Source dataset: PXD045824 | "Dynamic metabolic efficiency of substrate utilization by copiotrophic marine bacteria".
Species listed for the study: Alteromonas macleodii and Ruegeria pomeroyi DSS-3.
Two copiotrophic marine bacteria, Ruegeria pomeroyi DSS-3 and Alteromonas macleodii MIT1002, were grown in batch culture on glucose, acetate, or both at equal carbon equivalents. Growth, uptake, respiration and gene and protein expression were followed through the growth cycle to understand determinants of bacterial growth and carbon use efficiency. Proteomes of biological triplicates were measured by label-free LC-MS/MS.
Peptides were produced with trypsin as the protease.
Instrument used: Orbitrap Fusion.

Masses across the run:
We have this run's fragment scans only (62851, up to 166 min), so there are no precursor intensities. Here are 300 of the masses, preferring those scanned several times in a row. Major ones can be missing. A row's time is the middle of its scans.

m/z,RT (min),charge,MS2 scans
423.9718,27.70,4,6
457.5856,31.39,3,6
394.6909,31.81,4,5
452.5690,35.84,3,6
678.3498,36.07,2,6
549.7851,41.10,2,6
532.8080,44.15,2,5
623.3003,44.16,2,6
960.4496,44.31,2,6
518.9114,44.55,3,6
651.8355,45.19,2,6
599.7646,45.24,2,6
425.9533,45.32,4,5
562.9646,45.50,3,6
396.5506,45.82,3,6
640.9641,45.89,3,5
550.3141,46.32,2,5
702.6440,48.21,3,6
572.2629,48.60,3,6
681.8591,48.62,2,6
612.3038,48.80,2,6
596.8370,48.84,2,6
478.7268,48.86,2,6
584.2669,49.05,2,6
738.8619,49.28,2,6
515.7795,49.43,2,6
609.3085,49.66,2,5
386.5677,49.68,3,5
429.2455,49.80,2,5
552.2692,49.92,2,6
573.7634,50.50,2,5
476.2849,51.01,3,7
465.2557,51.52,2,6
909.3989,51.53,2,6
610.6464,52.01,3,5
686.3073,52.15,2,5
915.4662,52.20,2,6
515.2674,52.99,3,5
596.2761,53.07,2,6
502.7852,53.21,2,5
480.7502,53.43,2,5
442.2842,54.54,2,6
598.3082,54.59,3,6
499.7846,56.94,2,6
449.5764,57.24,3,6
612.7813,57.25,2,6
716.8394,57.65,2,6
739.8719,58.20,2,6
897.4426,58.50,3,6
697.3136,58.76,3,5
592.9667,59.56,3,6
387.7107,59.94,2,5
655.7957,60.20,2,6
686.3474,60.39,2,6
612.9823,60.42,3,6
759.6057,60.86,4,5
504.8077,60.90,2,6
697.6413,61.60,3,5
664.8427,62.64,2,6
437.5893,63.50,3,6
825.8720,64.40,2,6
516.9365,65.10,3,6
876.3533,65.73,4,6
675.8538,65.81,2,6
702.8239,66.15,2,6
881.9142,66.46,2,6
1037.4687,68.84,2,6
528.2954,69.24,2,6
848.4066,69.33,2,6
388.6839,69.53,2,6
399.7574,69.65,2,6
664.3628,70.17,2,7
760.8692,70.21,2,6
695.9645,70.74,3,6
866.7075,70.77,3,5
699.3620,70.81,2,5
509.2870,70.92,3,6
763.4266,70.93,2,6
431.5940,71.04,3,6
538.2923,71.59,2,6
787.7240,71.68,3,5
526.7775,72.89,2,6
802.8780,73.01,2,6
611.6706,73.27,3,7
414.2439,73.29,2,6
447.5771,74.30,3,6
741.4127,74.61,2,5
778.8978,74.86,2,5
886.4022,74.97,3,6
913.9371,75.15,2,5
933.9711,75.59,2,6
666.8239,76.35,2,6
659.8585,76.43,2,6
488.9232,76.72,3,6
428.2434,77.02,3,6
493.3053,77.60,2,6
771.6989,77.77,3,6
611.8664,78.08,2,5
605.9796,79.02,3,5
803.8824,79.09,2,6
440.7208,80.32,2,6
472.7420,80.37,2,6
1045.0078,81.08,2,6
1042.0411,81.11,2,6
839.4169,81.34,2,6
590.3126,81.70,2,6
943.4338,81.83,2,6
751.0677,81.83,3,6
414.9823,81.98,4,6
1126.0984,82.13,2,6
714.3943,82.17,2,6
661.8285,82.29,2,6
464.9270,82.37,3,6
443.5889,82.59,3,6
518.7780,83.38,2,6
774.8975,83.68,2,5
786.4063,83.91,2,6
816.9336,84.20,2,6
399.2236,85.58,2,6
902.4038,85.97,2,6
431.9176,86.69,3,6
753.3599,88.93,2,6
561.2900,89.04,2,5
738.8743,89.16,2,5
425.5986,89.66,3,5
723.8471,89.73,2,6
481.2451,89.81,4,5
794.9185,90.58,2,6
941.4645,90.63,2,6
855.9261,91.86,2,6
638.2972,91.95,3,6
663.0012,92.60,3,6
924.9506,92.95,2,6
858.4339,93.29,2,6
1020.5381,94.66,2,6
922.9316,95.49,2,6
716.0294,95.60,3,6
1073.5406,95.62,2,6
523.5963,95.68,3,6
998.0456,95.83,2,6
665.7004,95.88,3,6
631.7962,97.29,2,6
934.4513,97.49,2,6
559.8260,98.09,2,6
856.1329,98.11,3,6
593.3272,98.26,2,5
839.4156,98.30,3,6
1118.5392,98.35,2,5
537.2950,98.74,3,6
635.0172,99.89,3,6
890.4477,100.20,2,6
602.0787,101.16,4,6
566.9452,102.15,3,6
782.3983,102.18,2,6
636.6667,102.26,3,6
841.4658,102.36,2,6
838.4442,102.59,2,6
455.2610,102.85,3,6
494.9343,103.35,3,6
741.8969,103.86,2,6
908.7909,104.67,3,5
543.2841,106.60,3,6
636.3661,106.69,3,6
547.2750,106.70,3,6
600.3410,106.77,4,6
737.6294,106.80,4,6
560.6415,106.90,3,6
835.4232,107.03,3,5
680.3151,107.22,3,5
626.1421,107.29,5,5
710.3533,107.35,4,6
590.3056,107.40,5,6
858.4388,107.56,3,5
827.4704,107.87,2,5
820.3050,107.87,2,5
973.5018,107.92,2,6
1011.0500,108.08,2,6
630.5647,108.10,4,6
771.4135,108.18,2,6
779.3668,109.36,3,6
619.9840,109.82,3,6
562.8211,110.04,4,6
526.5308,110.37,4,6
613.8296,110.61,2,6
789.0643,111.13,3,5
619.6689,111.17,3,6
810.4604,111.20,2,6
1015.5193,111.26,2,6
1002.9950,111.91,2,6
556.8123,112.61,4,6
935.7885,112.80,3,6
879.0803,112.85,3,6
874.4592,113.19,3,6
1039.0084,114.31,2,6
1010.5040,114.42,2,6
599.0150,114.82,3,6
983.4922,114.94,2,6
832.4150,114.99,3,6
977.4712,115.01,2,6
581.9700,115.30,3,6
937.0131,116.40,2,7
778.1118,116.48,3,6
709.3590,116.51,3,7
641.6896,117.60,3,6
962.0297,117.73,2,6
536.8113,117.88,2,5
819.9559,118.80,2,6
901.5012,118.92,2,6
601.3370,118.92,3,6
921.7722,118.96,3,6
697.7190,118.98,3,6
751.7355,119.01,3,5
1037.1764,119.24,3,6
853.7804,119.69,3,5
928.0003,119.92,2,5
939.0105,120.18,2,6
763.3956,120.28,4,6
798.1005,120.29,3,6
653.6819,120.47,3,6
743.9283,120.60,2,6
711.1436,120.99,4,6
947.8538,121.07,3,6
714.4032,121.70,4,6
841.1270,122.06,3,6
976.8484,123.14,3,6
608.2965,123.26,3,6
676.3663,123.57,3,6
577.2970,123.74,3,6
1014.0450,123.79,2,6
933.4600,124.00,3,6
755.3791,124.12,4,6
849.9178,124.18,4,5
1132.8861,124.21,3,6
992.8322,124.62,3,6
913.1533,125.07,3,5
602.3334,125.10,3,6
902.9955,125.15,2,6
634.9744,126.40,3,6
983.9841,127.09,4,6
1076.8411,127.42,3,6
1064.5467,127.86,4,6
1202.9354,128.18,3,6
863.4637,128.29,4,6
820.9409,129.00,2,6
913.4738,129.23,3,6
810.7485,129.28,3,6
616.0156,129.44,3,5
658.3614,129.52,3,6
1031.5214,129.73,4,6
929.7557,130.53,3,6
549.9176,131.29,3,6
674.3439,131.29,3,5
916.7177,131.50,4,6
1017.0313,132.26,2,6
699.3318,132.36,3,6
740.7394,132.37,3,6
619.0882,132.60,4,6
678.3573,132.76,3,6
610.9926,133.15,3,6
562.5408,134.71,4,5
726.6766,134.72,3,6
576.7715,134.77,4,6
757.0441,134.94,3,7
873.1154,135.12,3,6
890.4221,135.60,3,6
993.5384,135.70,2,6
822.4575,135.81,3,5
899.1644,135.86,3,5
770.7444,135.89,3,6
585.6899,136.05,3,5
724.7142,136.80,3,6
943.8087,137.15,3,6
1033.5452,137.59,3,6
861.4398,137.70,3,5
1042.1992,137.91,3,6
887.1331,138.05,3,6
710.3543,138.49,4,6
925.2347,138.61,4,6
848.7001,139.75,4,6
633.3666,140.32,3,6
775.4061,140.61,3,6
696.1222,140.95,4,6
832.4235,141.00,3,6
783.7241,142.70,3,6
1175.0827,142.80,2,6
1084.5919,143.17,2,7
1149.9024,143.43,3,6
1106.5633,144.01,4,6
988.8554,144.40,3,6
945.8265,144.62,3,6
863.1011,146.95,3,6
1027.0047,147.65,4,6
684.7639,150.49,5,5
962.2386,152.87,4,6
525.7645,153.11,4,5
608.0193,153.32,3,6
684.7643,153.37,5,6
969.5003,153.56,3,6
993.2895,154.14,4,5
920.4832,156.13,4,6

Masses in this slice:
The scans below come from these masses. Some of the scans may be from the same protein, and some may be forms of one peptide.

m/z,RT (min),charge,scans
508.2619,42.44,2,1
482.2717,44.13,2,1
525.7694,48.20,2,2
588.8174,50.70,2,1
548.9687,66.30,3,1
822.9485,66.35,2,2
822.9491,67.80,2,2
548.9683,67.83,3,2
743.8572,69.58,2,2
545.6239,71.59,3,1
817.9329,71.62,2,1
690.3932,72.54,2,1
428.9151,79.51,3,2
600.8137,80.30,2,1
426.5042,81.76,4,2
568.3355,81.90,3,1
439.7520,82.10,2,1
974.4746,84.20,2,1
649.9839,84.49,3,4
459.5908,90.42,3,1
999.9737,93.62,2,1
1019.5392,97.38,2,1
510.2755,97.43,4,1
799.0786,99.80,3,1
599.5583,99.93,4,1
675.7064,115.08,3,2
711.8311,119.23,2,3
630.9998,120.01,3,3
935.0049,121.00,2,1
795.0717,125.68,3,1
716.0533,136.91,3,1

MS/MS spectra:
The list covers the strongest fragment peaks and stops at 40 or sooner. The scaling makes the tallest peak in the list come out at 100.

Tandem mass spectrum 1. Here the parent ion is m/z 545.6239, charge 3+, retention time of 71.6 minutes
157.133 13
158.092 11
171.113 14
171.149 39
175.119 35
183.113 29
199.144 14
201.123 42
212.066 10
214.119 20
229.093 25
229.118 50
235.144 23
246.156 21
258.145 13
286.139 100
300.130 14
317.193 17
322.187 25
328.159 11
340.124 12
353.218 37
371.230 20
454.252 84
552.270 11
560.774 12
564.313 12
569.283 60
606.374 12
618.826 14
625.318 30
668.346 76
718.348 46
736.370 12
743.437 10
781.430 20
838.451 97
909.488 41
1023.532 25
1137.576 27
Peak identities:
175.119	y1
246.156	y2
317.193	y3
454.252	y4
569.283	y5
668.346	y6
781.430	y7
838.451	y8
909.488	y9
1023.532	y10
1137.576	y11
618.826	y12 2+
229.118	b2
286.139	b3
158.092	y1-NH3
560.774	y11-NH3 2+
201.123	a2
258.145	a3
171.113	GL internal
214.119	VN internal
229.093	NN internal
300.130	NNA internal
328.159	VNN internal
Match: LDGLVNNAGIVDHAAR
How sure: 99%

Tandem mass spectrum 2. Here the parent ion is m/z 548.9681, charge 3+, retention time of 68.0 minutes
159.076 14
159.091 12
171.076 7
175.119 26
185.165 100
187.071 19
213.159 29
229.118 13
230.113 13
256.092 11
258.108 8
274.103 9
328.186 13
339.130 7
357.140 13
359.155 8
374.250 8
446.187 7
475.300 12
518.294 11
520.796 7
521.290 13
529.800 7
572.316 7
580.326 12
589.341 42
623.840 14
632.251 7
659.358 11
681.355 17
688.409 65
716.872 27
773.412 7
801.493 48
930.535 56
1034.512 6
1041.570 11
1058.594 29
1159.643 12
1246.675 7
Peak identities:
175.119	y1
374.250	y3
475.300	y4
589.341	y5
688.409	y6
801.493	y7
930.535	y8
1058.594	y9
529.800	y9 2+
1159.643	y10
580.326	y10 2+
1246.675	y11
623.840	y11 2+
659.358	y12 2+
716.872	y13 2+
773.412	y14 2+
213.159	b2
328.186	b3
572.316	y5-NH3
1041.570	y9-NH3
520.796	y9-H2O 2+
521.290	y9-NH3 2+
185.165	a2
159.076	AS internal
187.071	DA internal
229.118	LD internal
230.113	TQ internal
256.092	DAS-H2O internal
258.108	QE internal
274.103	DAS internal
359.155	TQE internal
446.187	STQE internal
Match: VLDASTQEIVNTAKR
How sure: 99%

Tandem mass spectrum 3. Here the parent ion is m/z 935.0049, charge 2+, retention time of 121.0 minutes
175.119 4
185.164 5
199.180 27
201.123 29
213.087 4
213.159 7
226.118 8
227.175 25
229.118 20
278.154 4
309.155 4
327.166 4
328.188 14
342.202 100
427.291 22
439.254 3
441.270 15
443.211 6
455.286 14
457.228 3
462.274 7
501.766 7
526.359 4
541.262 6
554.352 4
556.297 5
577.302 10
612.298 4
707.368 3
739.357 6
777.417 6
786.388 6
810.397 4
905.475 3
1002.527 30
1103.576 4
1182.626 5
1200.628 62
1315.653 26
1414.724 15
Peak identities:
278.154	y2
462.274	y4
577.302	y5
777.417	y7
905.475	y8
1002.527	y9
501.766	y9 2+
1103.576	y10
1200.628	y11
1315.653	y12
1414.724	y13
227.175	b2
342.202	b3
455.286	b4
554.352	b5
1182.626	y11-H2O
199.180	a2
427.291	a4
526.359	a5
185.164	IV-CO internal
201.123	TV internal
213.087	DP internal
213.159	IV internal
226.118	PQ internal
229.118	LD internal
309.155	TPQ-H2O internal
327.166	TPQ internal
328.188	DIV internal
441.270	LDIV internal
443.211	DIVD internal
541.262	PQTVD internal
612.298	PQTVDA internal
Match: LLDIVDPTPQTVDALMK
How sure: 99%

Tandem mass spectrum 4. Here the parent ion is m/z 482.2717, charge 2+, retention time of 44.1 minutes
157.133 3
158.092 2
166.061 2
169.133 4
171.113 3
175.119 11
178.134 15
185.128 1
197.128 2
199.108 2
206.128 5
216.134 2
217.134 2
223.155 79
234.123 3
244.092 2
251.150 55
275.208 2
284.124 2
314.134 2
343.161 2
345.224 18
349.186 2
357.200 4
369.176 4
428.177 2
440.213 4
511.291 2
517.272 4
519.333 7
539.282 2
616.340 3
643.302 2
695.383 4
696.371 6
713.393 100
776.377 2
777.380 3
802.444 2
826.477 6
Peak identities:
175.119	y1
345.224	y3
517.272	y5
616.340	y6
713.393	y7
357.200	y7 2+
826.477	y8
251.150	b2
158.092	y1-NH3
695.383	y7-H2O
696.371	y7-NH3
223.155	a2
169.133	PV-CO internal
171.113	AV internal
197.128	PV internal
244.092	GDA internal
343.161	VGDA internal
369.176	PVGD internal
440.213	PVGDA internal
539.282	PVGDAV internal
Match: HLPVGDAVR
How sure: 99%

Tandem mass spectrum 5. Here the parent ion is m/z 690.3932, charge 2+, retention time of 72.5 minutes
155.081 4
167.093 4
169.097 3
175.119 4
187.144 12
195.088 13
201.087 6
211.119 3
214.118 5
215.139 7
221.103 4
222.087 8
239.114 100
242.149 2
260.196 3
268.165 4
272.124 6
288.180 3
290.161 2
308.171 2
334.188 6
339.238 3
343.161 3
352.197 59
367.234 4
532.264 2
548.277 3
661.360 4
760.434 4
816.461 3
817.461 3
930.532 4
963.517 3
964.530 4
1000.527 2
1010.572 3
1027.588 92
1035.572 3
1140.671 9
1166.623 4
Peak identities: no ion series assigned
Match: unknown

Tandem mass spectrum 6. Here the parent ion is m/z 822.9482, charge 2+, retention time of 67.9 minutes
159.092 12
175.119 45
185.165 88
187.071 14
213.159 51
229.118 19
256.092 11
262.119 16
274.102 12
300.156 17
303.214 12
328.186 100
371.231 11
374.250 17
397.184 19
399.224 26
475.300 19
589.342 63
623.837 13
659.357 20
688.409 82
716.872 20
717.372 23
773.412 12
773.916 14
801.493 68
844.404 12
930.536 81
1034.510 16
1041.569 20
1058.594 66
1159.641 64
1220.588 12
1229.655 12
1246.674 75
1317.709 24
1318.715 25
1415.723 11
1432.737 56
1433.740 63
Same neutral mass as scan 2, at another charge and at about the same time. The peaks in common include that scan's y8, y9, y10, y11, y11 2+, y12 2+, y13 2+ and y14 2+.
Peak identities:
175.119	y1
303.214	y2
374.250	y3
475.300	y4
589.342	y5
688.409	y6
801.493	y7
930.536	y8
1058.594	y9
1159.641	y10
1246.674	y11
623.837	y11 2+
1317.709	y12
659.357	y12 2+
1432.737	y13
716.872	y13 2+
773.412	y14 2+
213.159	b2
328.186	b3
399.224	b4
844.404	b8
1041.569	y9-NH3
1229.655	y11-NH3
1415.723	y13-NH3
185.165	a2
371.231	a4
187.071	DA internal
229.118	LD internal
256.092	DAS-H2O internal
274.102	DAS internal
300.156	LDA internal
717.372	y13 2+ 13C
773.916	y14 2+ 13C
1318.715	y12 13C
1433.740	y13 13C
Match: VLDASTQEIVNTAKR
How sure: 99%

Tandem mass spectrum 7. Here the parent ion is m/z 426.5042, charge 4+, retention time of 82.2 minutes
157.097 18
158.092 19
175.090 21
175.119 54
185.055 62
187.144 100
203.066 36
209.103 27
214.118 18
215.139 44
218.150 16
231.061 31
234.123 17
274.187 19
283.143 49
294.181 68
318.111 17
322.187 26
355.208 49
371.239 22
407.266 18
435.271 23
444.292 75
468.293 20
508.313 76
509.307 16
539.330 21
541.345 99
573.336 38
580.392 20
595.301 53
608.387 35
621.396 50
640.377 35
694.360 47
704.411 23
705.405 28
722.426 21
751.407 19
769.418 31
Peak identities:
218.150	y2
355.208	y3
468.293	y4
539.330	y5
640.377	y6
769.418	y7
214.118	b2
751.407	y7-H2O
Match: VNALRPGLIETAIHAK
How sure: 90%

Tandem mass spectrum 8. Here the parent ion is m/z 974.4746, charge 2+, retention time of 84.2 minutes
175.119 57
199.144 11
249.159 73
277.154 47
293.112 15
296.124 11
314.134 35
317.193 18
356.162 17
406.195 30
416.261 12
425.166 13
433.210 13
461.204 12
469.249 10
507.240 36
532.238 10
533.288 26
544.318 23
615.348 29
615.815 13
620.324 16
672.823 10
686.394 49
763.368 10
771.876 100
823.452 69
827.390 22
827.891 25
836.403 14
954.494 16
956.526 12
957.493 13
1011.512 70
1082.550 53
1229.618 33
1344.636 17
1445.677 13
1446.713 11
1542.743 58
Peak identities:
175.119	y1
317.193	y3
416.261	y4
544.318	y6
686.394	y8
823.452	y9
954.494	y10
1011.512	y11
1082.550	y12
1229.618	y13
1344.636	y14
672.823	y14 2+
1542.743	y16
771.876	y16 2+
836.403	y17 2+
277.154	b2
406.195	b3
763.368	y16-NH3 2+
827.390	y17-H2O 2+
827.891	y17-NH3 2+
249.159	a2
293.112	YE internal
296.124	PTD-H2O internal
314.134	PTD internal
461.204	PTDF internal
532.238	PTDFA internal
Match: IYEPTDFAGMHAAGAVAAR
How sure: 99%

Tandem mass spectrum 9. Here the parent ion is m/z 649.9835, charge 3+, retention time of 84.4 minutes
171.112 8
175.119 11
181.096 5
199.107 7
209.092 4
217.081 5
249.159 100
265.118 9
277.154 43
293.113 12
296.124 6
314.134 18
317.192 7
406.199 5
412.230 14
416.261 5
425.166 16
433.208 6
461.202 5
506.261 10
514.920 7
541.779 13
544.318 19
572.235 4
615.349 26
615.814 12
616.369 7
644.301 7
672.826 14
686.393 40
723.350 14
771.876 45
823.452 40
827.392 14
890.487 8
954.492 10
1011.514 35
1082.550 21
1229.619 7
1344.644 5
Same neutral mass as scan 8, at another charge and at about the same time. Shared peaks include scan 8's y9, y10, y11, y12, y13, y14, y14 2+ and y16 2+.
Peak identities:
175.119	y1
317.192	y3
416.261	y4
544.318	y6
686.393	y8
823.452	y9
412.230	y9 2+
954.492	y10
1011.514	y11
506.261	y11 2+
1082.550	y12
541.779	y12 2+
1229.619	y13
1344.644	y14
672.826	y14 2+
723.350	y15 2+
771.876	y16 2+
514.920	y16 3+
277.154	b2
406.199	b3
827.392	y17-H2O 2+
249.159	a2
644.301	p-NH3 3+
171.112	AV internal
181.096	PT-H2O internal
199.107	PT internal
217.081	TD internal
265.118	YE-CO internal
293.113	YE internal
296.124	PTD-H2O internal
314.134	PTD internal
461.202	PTDF internal
Match: IYEPTDFAGMHAAGAVAAR
How sure: 99%

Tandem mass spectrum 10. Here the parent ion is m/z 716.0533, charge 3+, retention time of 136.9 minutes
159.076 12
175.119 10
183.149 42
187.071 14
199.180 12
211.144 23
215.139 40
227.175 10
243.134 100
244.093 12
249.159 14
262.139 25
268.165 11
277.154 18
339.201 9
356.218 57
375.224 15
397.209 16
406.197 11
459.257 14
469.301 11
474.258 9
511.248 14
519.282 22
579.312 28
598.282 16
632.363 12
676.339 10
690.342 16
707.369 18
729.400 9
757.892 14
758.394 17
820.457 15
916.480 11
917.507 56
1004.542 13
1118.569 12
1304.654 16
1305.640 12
Peak identities:
262.139	y2
375.224	y3
579.312	y5
707.369	y6
820.457	y7
917.507	y8
459.257	y8 2+
1004.542	y9
1304.654	y12
757.892	y14 2+
243.134	b2
356.218	b3
469.301	b4
632.363	b5
690.342	y6-NH3
215.139	a2
159.076	GE-CO internal
183.149	PL-CO internal
187.071	GE internal
199.180	LL-CO internal
211.144	PL internal
227.175	LL internal
244.093	EN internal
249.159	LY-CO internal
268.165	PLG internal
277.154	LY internal
339.201	PIQ internal
397.209	PLGE internal
511.248	PLGEN internal
519.282	ELLY internal
598.282	PLGENS internal
758.394	y14 2+ 13C
Match: IELLYPLGENSPIQGFLDK
How sure: 99%

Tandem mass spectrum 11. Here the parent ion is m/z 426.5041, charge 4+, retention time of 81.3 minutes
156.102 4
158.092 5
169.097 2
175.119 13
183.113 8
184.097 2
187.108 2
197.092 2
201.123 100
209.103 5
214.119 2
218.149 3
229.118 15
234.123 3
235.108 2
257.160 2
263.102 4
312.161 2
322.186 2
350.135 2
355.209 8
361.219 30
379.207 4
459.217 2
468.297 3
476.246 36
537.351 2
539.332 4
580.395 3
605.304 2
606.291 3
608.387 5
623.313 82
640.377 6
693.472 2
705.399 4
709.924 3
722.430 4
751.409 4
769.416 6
The same precursor as scan 7. The peaks in common include scan 7's b2, y2, y3, y4, y5, y6 and y7.
Peak identities:
218.149	y2
355.209	y3
468.297	y4
539.332	y5
640.377	y6
769.416	y7
709.924	y13 2+
214.119	b2
201.123	y2-NH3
751.409	y7-H2O
197.092	b2-NH3
257.160	a3
322.186	AIH internal
Match: VNALRPGLIETAIHAK
How sure: 99%

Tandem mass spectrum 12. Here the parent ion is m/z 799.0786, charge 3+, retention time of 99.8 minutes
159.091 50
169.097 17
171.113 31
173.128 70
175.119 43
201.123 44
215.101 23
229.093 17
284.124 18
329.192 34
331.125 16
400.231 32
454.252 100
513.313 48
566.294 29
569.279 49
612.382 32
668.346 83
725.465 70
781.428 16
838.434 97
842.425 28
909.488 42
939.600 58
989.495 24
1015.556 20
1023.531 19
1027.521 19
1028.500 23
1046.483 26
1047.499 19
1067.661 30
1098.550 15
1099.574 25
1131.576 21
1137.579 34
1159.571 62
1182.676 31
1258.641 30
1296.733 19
Relative to scan 1, this peptide measures about 760.36 Da heavier. Recurring here: that scan's y1, y4, y5, y6, y7, y9, y10 and y11. Moved by the same mass: that scan's b3 to 1046.483 (b10 here).
Peak identities:
175.119	y1
454.252	y4
569.279	y5
668.346	y6
781.428	y7
909.488	y9
1023.531	y10
1137.579	y11
215.101	b2
1046.483	b10
1159.571	b11
1258.641	b12
1131.576	a11
Match: VDEGFGRLDGLVNNAGIVDHAAR
How sure: 99%

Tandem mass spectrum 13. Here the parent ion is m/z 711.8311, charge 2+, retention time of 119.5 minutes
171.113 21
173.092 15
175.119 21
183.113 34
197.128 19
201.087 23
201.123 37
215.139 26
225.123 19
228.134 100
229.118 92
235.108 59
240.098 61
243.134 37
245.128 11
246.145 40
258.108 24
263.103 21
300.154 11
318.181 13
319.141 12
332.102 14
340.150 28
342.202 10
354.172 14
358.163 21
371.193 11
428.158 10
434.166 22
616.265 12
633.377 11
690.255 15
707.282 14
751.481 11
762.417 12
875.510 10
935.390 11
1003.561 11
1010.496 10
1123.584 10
Peak identities:
246.145	y2
263.103	b2
434.166	b4
707.282	b6
935.390	b8
228.134	y2-H2O
229.118	y2-NH3
358.163	y3-NH3
690.255	b6-NH3
235.108	a2
319.141	FNG internal
332.102	NGC[+57.0215] internal
342.202	LVE internal
371.193	LEQ internal
Match: DFNGC[+57.0215]LVELEQV
How sure: 90%

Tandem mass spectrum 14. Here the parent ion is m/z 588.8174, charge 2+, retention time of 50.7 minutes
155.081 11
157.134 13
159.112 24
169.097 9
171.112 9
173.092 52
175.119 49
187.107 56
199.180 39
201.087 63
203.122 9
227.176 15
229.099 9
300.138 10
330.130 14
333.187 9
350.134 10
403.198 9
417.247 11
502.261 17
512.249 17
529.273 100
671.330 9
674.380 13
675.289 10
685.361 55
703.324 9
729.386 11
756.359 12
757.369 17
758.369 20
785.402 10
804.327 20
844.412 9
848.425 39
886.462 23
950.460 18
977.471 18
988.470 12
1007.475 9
Peak identities:
417.247	y5
950.460	y10
227.176	b2
886.462	y10-CH4SO
199.180	a2
Match: IITGM[+15.9949]VEAAGAK
How sure: 60%

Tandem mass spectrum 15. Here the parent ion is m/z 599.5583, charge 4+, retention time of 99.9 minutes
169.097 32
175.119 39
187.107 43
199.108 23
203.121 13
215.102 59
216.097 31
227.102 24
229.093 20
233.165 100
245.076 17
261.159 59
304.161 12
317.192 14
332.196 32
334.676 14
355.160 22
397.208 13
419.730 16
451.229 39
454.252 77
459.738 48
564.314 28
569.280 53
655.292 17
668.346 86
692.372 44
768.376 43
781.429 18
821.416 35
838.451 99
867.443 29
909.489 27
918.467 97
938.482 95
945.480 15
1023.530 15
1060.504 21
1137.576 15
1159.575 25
Same neutral mass as scan 12, at another charge and at about the same time. Recurring here: scan 12's y1, y4, y5, y6, y7, y9, y10 and y11.
Peak identities:
175.119	y1
317.192	y3
454.252	y4
569.280	y5
668.346	y6
334.676	y6 2+
781.429	y7
838.451	y8
419.730	y8 2+
909.489	y9
1023.530	y10
1137.576	y11
215.102	b2
1159.575	b11
187.107	a2
229.093	NN internal
245.076	DE internal
Match: VDEGFGRLDGLVNNAGIVDHAAR
How sure: 99%

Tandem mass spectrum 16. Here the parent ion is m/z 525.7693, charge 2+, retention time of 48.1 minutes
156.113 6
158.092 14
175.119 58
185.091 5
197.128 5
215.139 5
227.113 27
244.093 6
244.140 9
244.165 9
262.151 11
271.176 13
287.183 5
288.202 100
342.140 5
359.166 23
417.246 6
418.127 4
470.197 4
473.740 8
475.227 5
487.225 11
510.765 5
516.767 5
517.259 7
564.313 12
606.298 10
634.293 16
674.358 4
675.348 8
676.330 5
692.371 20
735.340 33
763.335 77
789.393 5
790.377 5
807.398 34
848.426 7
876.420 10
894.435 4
Peak identities:
175.119	y1
288.202	y2
417.246	y3
564.313	y4
692.371	y5
807.398	y6
244.140	b2
359.166	b3
487.225	b4
634.293	b5
763.335	b6
876.420	b7
158.092	y1-NH3
271.176	y2-NH3
674.358	y5-H2O
675.348	y5-NH3
789.393	y6-H2O
790.377	y6-NH3
473.740	y7-NH3 2+
227.113	b2-NH3
342.140	b3-NH3
470.197	b4-NH3
606.298	a5
735.340	a6
848.426	a7
516.767	p-H2O 2+
517.259	p-NH3 2+
244.093	DQ internal
Match: SRDQFEIR
How sure: 99%

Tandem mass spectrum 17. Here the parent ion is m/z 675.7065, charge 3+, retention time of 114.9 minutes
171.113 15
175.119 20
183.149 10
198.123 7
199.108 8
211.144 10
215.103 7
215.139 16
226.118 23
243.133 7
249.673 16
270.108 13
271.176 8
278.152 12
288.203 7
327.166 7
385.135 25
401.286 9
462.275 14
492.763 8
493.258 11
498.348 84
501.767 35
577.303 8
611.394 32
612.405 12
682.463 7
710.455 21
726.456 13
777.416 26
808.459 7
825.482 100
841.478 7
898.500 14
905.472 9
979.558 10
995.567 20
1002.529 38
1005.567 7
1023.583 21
Relative to scan 3, the neutral mass is about 156.10 Da heavier. Recurring here: scan 3's y2, y4, y5, y7, y8, y9 and y9 2+. Moved by the same mass: that scan's b5 to 710.455 (b6 here).
Peak identities:
278.152	y2
462.275	y4
577.303	y5
777.416	y7
905.472	y8
1002.529	y9
501.767	y9 2+
710.455	b6
825.482	b7
1023.583	b9
492.763	y9-H2O 2+
493.258	y9-NH3 2+
808.459	b7-NH3
1005.567	b9-H2O
682.463	a6
171.113	PT-CO internal
198.123	PQ-CO internal
199.108	PT internal
215.103	VD internal
226.118	PQ internal
327.166	TPQ internal
Match: RLLDIVDPTPQTVDALMK
How sure: 99%

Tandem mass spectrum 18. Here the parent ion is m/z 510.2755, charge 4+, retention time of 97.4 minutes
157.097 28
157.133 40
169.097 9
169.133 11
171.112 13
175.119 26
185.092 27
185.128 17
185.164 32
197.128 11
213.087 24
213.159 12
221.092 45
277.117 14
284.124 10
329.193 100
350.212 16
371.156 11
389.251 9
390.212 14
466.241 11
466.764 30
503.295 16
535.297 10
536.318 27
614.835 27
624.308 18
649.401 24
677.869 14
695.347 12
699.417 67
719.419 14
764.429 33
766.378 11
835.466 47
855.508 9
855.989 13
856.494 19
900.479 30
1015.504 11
Peak identities:
175.119	y1
466.241	y3
624.308	y5
695.347	y6
766.378	y7
535.297	b5
719.419	b7
Match: LNHVAIAVPDLEAASAQYR
How sure: 90%
Probably co-isolated: SPADLFTLR [z=2] - b2 185.092, b4 371.156, y3 389.251, y4 536.318, y5 649.401, y6 764.429, y7 835.466

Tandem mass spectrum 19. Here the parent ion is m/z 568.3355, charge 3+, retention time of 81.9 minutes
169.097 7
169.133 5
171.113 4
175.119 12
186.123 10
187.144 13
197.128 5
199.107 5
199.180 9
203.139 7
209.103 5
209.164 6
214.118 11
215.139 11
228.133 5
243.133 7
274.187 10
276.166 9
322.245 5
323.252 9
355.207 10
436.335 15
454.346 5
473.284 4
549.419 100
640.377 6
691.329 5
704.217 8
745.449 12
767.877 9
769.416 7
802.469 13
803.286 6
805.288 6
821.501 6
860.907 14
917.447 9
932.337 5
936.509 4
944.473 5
The same neutral mass as scan 11, in a different charge state. Shared peaks include scan 11's b2, y3, y6 and y7.
Peak identities:
355.207	y3
640.377	y6
769.416	y7
745.449	y14 2+
802.469	y15 2+
214.118	b2
821.501	b8
186.123	a2
Match: VNALRPGLIETAIHAK
How sure: 90%

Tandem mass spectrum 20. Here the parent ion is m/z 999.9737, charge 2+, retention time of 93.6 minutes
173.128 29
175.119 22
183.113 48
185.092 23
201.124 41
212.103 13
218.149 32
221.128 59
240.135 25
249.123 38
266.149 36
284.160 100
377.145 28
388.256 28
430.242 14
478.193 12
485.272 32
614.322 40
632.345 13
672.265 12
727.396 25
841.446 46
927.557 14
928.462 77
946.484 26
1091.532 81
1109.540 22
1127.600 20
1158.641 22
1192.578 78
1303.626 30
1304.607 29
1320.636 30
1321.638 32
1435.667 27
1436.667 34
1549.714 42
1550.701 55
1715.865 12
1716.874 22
Peak identities: no ion series assigned
Match: unknown

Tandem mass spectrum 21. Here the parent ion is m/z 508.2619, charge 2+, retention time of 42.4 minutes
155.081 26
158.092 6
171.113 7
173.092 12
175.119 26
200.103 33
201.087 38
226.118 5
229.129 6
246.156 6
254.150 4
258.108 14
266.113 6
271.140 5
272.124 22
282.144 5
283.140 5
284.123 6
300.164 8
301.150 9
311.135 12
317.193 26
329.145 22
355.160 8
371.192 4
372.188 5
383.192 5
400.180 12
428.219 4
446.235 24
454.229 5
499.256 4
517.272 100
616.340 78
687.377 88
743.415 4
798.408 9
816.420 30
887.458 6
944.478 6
Peak identities:
175.119	y1
246.156	y2
317.193	y3
446.235	y4
517.272	y5
616.340	y6
687.377	y7
816.420	y8
887.458	y9
944.478	y10
200.103	b3
329.145	b4
400.180	b5
499.256	b6
158.092	y1-NH3
229.129	y2-NH3
300.164	y3-NH3
798.408	y8-H2O
311.135	b4-H2O
301.150	a4
372.188	a5
171.113	AV internal
173.092	AE-CO internal
201.087	AE internal
258.108	GAE internal
272.124	AEA internal
371.192	AEAV internal
Match: AGAEAVAEAAR
How sure: 99%

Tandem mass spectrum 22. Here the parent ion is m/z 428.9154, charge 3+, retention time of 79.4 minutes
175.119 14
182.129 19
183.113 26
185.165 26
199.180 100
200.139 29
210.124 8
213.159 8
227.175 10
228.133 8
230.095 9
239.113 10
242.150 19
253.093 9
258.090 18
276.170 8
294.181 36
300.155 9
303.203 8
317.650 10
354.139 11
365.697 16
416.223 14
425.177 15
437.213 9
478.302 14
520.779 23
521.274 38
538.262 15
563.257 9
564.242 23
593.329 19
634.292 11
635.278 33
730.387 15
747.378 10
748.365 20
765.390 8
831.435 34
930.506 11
Peak identities:
294.181	y2
478.302	y4
593.329	y5
730.387	y6
365.697	y6 2+
831.435	y7
416.223	y7 2+
930.506	y8
227.175	b2
276.170	y2-H2O
520.779	y9-H2O 2+
521.274	y9-NH3 2+
199.180	a2
200.139	QV-CO internal
228.133	QV internal
239.113	TH internal
242.150	IQ internal
253.093	HD internal
300.155	DAL internal
354.139	THD internal
425.177	THDA internal
437.213	HDAL internal
Match: LIQVTHDALFK
How sure: 99%

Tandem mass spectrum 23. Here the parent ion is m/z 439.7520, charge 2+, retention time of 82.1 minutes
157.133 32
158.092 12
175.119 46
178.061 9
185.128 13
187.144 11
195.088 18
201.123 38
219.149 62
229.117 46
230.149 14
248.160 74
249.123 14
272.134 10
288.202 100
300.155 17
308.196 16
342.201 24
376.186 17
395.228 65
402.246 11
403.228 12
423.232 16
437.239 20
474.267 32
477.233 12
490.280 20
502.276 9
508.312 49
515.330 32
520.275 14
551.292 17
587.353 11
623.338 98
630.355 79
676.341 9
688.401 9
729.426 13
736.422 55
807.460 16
Peak identities:
248.160	y2
395.228	y3
508.312	y4
623.338	y5
736.422	y6
807.460	y7
230.149	y2-H2O
300.155	AID internal
342.201	IDI internal
376.186	DIF internal
477.233	DIFT internal
Match: AAIDIFTK
How sure: 99%
Probably co-isolated: GHPPIETLADLR [z=3] - y1 175.119, b2 195.088, y2 288.202, y3 403.228, y4 474.267, b5 502.276, y5 587.353, y6 688.401

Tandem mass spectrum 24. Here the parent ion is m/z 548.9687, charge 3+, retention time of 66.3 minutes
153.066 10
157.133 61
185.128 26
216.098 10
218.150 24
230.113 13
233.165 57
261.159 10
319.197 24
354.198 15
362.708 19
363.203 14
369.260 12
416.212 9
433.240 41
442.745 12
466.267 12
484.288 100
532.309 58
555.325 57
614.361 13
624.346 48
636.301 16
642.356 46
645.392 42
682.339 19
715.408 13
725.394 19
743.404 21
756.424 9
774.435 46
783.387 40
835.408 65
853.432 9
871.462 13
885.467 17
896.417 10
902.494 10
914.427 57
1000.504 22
Peak identities:
218.150	y2
319.197	y3
433.240	y4
532.309	y5
645.392	y6
774.435	y7
902.494	y8
369.260	b3
484.288	b4
555.325	b5
642.356	b6
743.404	b7
871.462	b8
1000.504	b9
416.212	y4-NH3
756.424	y7-H2O
885.467	y8-NH3
442.745	y8-H2O 2+
624.346	b6-H2O
725.394	b7-H2O
363.203	b7-H2O 2+
614.361	a6
715.408	a7
216.098	NT internal
230.113	TQ internal
Match: RVLDASTQEIVNTAK
How sure: 99%

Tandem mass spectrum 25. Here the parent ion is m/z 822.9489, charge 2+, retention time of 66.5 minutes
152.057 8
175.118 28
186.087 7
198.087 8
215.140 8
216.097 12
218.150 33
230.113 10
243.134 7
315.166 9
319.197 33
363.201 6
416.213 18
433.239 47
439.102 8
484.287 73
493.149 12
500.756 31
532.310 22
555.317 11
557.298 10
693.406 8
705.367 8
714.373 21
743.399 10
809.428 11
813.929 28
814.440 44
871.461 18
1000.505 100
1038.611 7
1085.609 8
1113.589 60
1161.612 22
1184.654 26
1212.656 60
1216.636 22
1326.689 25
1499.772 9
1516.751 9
The same neutral mass as scan 24, at another charge and at about the same time. Shared peaks include that scan's b4, b7, b8, b9, y2, y3, y4 and y5.
Peak identities:
218.150	y2
319.197	y3
433.239	y4
532.310	y5
1161.612	y11
484.287	b4
743.399	b7
871.461	b8
1000.505	b9
500.756	b9 2+
1113.589	b10
557.298	b10 2+
1212.656	b11
1326.689	b12
714.373	b13 2+
416.213	y4-NH3
363.201	b7-H2O 2+
705.367	b13-H2O 2+
1184.654	a11
814.440	p-NH3 2+
198.087	NT-H2O internal
215.140	EI-CO internal
216.097	NT internal
230.113	TQ internal
243.134	EI internal
315.166	VNT internal
Match: RVLDASTQEIVNTAK
How sure: 99%

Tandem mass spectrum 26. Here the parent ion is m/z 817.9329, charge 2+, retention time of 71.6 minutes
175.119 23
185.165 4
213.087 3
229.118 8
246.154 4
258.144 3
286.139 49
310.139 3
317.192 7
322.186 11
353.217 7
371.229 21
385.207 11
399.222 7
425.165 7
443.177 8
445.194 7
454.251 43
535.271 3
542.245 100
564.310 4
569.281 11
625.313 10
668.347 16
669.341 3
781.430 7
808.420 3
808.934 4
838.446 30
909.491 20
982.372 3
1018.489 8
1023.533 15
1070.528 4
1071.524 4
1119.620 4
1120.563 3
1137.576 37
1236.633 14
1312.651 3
Same neutral mass as scan 1, in a different charge state and at about the same time. Recurring here: that scan's y4, y5, y6, y7, y8, y9, y10 and y11.
Peak identities:
175.119	y1
246.154	y2
317.192	y3
454.251	y4
569.281	y5
668.347	y6
781.430	y7
838.446	y8
909.491	y9
1023.533	y10
1137.576	y11
1236.633	y12
229.118	b2
286.139	b3
399.222	b4
1120.563	y11-NH3
258.144	a3
371.229	a4
808.934	p-H2O 2+
385.207	DGLV internal
Match: LDGLVNNAGIVDHAAR
How sure: 99%

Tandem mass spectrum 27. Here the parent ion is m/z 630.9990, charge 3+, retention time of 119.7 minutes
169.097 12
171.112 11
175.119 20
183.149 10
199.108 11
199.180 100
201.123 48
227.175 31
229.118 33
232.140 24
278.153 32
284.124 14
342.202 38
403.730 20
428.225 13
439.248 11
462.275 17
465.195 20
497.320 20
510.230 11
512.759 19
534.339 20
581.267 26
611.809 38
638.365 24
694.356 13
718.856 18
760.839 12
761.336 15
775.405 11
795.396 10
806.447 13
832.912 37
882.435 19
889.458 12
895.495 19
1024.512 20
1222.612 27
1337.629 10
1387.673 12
Peak identities: no ion series assigned
Match: unassigned

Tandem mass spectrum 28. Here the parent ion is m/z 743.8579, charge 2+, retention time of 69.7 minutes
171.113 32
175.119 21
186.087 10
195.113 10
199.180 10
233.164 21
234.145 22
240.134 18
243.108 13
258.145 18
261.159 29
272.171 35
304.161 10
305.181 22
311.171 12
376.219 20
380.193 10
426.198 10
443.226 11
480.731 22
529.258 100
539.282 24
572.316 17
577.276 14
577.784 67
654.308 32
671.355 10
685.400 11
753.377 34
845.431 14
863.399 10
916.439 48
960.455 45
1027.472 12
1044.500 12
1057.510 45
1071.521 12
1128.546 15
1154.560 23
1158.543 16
Peak identities:
234.145	y2
305.181	y3
376.219	y4
539.282	y5
654.308	y6
753.377	y7
916.439	y8
1044.500	y9
1158.543	y10
171.113	b2
258.145	b3
443.226	b5
1027.472	y9-NH3
240.134	b3-H2O
311.171	b4-H2O
426.198	b5-NH3
Match: LGSANQYVDYAASK
How sure: 90%

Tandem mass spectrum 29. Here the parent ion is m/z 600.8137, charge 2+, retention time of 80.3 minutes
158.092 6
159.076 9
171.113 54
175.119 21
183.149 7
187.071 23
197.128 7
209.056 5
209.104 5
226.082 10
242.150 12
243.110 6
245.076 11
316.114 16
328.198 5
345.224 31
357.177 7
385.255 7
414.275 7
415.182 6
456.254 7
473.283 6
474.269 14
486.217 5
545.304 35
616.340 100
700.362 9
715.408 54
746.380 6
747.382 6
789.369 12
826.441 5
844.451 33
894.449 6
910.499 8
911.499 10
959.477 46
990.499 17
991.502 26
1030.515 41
Peak identities:
175.119	y1
345.224	y3
474.269	y4
545.304	y5
616.340	y6
715.408	y7
844.451	y8
959.477	y9
1030.515	y10
171.113	b2
242.150	b3
357.177	b4
486.217	b5
158.092	y1-NH3
328.198	y3-NH3
456.254	y4-H2O
826.441	y8-H2O
159.076	AD-CO internal
187.071	AD internal
245.076	DE internal
316.114	ADE internal
415.182	ADEV internal
Match: GLADEVAAEGIR
How sure: 99%

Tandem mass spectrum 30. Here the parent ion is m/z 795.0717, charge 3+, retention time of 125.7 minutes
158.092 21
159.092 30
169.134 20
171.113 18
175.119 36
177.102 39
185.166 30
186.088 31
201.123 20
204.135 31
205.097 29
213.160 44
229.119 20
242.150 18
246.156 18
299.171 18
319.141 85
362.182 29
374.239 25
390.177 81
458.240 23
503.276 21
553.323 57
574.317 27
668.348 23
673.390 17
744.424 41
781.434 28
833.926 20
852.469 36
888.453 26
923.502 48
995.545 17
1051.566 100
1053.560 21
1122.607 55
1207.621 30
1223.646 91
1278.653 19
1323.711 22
Peak identities:
175.119	y1
246.156	y2
553.323	y5
668.348	y6
781.434	y7
852.469	y8
923.502	y9
1051.566	y11
1122.607	y12
1223.646	y13
833.926	y18 2+
205.097	b2
319.141	b3
390.177	b4
158.092	y1-NH3
177.102	a2
362.182	a4
171.113	VA internal
186.088	NA internal
201.123	TV internal
229.119	ID internal
299.171	NAI internal
Match: GFNAIDVAGDTVTAGAAALDAHVAR
How sure: 99%

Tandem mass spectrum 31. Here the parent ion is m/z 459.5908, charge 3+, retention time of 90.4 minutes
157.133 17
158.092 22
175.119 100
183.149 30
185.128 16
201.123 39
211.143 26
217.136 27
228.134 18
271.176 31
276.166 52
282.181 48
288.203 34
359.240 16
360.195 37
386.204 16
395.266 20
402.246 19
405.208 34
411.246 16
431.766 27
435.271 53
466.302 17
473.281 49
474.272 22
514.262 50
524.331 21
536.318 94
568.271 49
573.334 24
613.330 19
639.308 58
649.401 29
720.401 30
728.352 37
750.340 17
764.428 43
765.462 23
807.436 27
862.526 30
Peak identities:
175.119	y1
288.203	y2
435.271	y3
536.318	y4
649.401	y5
764.428	y6
271.176	b3
386.204	b4
514.262	b6
613.330	b7
728.352	b8
158.092	y1-NH3
228.134	AGV internal
Match: KAADAGVDLTFLR
How sure: 99%

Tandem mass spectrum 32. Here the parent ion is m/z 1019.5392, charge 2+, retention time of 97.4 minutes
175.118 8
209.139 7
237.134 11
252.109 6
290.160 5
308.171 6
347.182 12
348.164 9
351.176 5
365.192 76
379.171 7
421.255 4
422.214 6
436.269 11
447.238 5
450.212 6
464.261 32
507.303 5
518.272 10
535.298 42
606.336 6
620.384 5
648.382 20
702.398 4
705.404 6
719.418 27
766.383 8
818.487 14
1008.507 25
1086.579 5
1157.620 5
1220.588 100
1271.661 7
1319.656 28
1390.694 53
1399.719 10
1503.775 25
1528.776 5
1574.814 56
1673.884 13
Same neutral mass as scan 18, at another charge and at about the same time. Shared peaks include scan 18's b5, b7, y1 and y7.
Peak identities:
175.118	y1
766.383	y7
1008.507	y9
1220.588	y11
1319.656	y12
1390.694	y13
1503.775	y14
1574.814	y15
1673.884	y16
365.192	b3
464.261	b4
535.298	b5
648.382	b6
719.418	b7
818.487	b8
347.182	b3-H2O
348.164	b3-NH3
447.238	b4-NH3
518.272	b5-NH3
702.398	b7-NH3
436.269	a4
507.303	a5
620.384	a6
209.139	HV-CO internal
237.134	HV internal
252.109	NH internal
308.171	HVA internal
351.176	NHV internal
421.255	HVAI internal
422.214	NHVA internal
Match: LNHVAIAVPDLEAASAQYR
How sure: 98%

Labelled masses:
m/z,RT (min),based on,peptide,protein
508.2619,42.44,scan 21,AGAEAVAEAAR,"Oxidoreductase, short chain dehydrogenase/reductase family (Q5LPK6)"
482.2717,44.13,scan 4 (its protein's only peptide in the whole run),HLPVGDAVR,"PTS system IIA component, Man family (Q5LVI7) (rests on one peptide)"
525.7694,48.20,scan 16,SRDQFEIR,rpsJ
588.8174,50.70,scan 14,IITGM[+15.9949]VEAAGAK (uncertain),"map, if the peptide is right"
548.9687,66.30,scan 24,RVLDASTQEIVNTAK,rpsJ
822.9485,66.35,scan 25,RVLDASTQEIVNTAK,rpsJ
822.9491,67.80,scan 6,VLDASTQEIVNTAKR,rpsJ
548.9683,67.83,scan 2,VLDASTQEIVNTAKR,rpsJ
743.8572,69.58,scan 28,LGSANQYVDYAASK,"Oxidoreductase, short chain dehydrogenase/reductase family (Q5LPK6)"
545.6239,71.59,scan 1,LDGLVNNAGIVDHAAR,"Oxidoreductase, short chain dehydrogenase/reductase family (Q5LPK6)"
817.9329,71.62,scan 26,LDGLVNNAGIVDHAAR,"Oxidoreductase, short chain dehydrogenase/reductase family (Q5LPK6)"
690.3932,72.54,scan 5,unknown,-
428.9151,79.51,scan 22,LIQVTHDALFK,map
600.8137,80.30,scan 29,GLADEVAAEGIR,"Oxidoreductase, short chain dehydrogenase/reductase family (Q5LPK6)"
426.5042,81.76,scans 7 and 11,VNALRPGLIETAIHAK,"Oxidoreductase, short chain dehydrogenase/reductase family (Q5LPK6)"
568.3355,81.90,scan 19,VNALRPGLIETAIHAK,"Oxidoreductase, short chain dehydrogenase/reductase family (Q5LPK6)"
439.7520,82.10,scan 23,AAIDIFTK,"Oxidoreductase, short chain dehydrogenase/reductase family (Q5LPK6)"
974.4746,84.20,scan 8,IYEPTDFAGMHAAGAVAAR,map
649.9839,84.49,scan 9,IYEPTDFAGMHAAGAVAAR,map
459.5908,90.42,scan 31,KAADAGVDLTFLR,murB
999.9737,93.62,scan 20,unknown,-
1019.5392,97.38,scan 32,LNHVAIAVPDLEAASAQYR,methylmalonyl-CoA epimerase (Q5LUX0)
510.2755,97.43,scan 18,LNHVAIAVPDLEAASAQYR,methylmalonyl-CoA epimerase (Q5LUX0)
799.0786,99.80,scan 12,VDEGFGRLDGLVNNAGIVDHAAR,"Oxidoreductase, short chain dehydrogenase/reductase family (Q5LPK6)"
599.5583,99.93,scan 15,VDEGFGRLDGLVNNAGIVDHAAR,"Oxidoreductase, short chain dehydrogenase/reductase family (Q5LPK6)"
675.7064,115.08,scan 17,RLLDIVDPTPQTVDALMK,rpsJ
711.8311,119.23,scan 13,DFNGC[+57.0215]LVELEQV,methylmalonyl-CoA epimerase (Q5LUX0)
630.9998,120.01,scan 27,unknown,-
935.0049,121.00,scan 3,LLDIVDPTPQTVDALMK,rpsJ
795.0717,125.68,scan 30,GFNAIDVAGDTVTAGAAALDAHVAR,murB
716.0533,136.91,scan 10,IELLYPLGENSPIQGFLDK,methylmalonyl-CoA epimerase (Q5LUX0)

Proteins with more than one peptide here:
- Scans 1, 7, 11, 12, 15, 19, 21, 23, 26, 28 and 29: 7 peptides of Oxidoreductase, short chain dehydrogenase/reductase family (SPO2842, Q5LPK6). These scans cover residues 38-48, 74-96 and 146-195 of its 246 residues.
- Scans 2, 3, 6, 16, 17, 24 and 25: 5 peptides of Small ribosomal subunit protein uS10 (rpsJ, Q5LLU5). These scans cover residues 16-31, 61-68 and 72-89 of its 104 residues.
- Scans 8, 9 and 22: 2 peptides of Methionine aminopeptidase (map, Q5LM02). These scans cover residues 15-33 and 133-143 of its 269 residues. Scan 14 may belong here too.
- Scans 10, 13, 18 and 32: 3 peptides of methylmalonyl-CoA epimerase (SPO0932, Q5LUX0). These scans cover residues 7-25, 55-73 and 125-136 of its 136 residues.
- Scans 30 and 31: 2 peptides of UDP-N-acetylenolpyruvoylglucosamine reductase (murB, Q5LU58). These scans cover residues 80-117 of its 308 residues.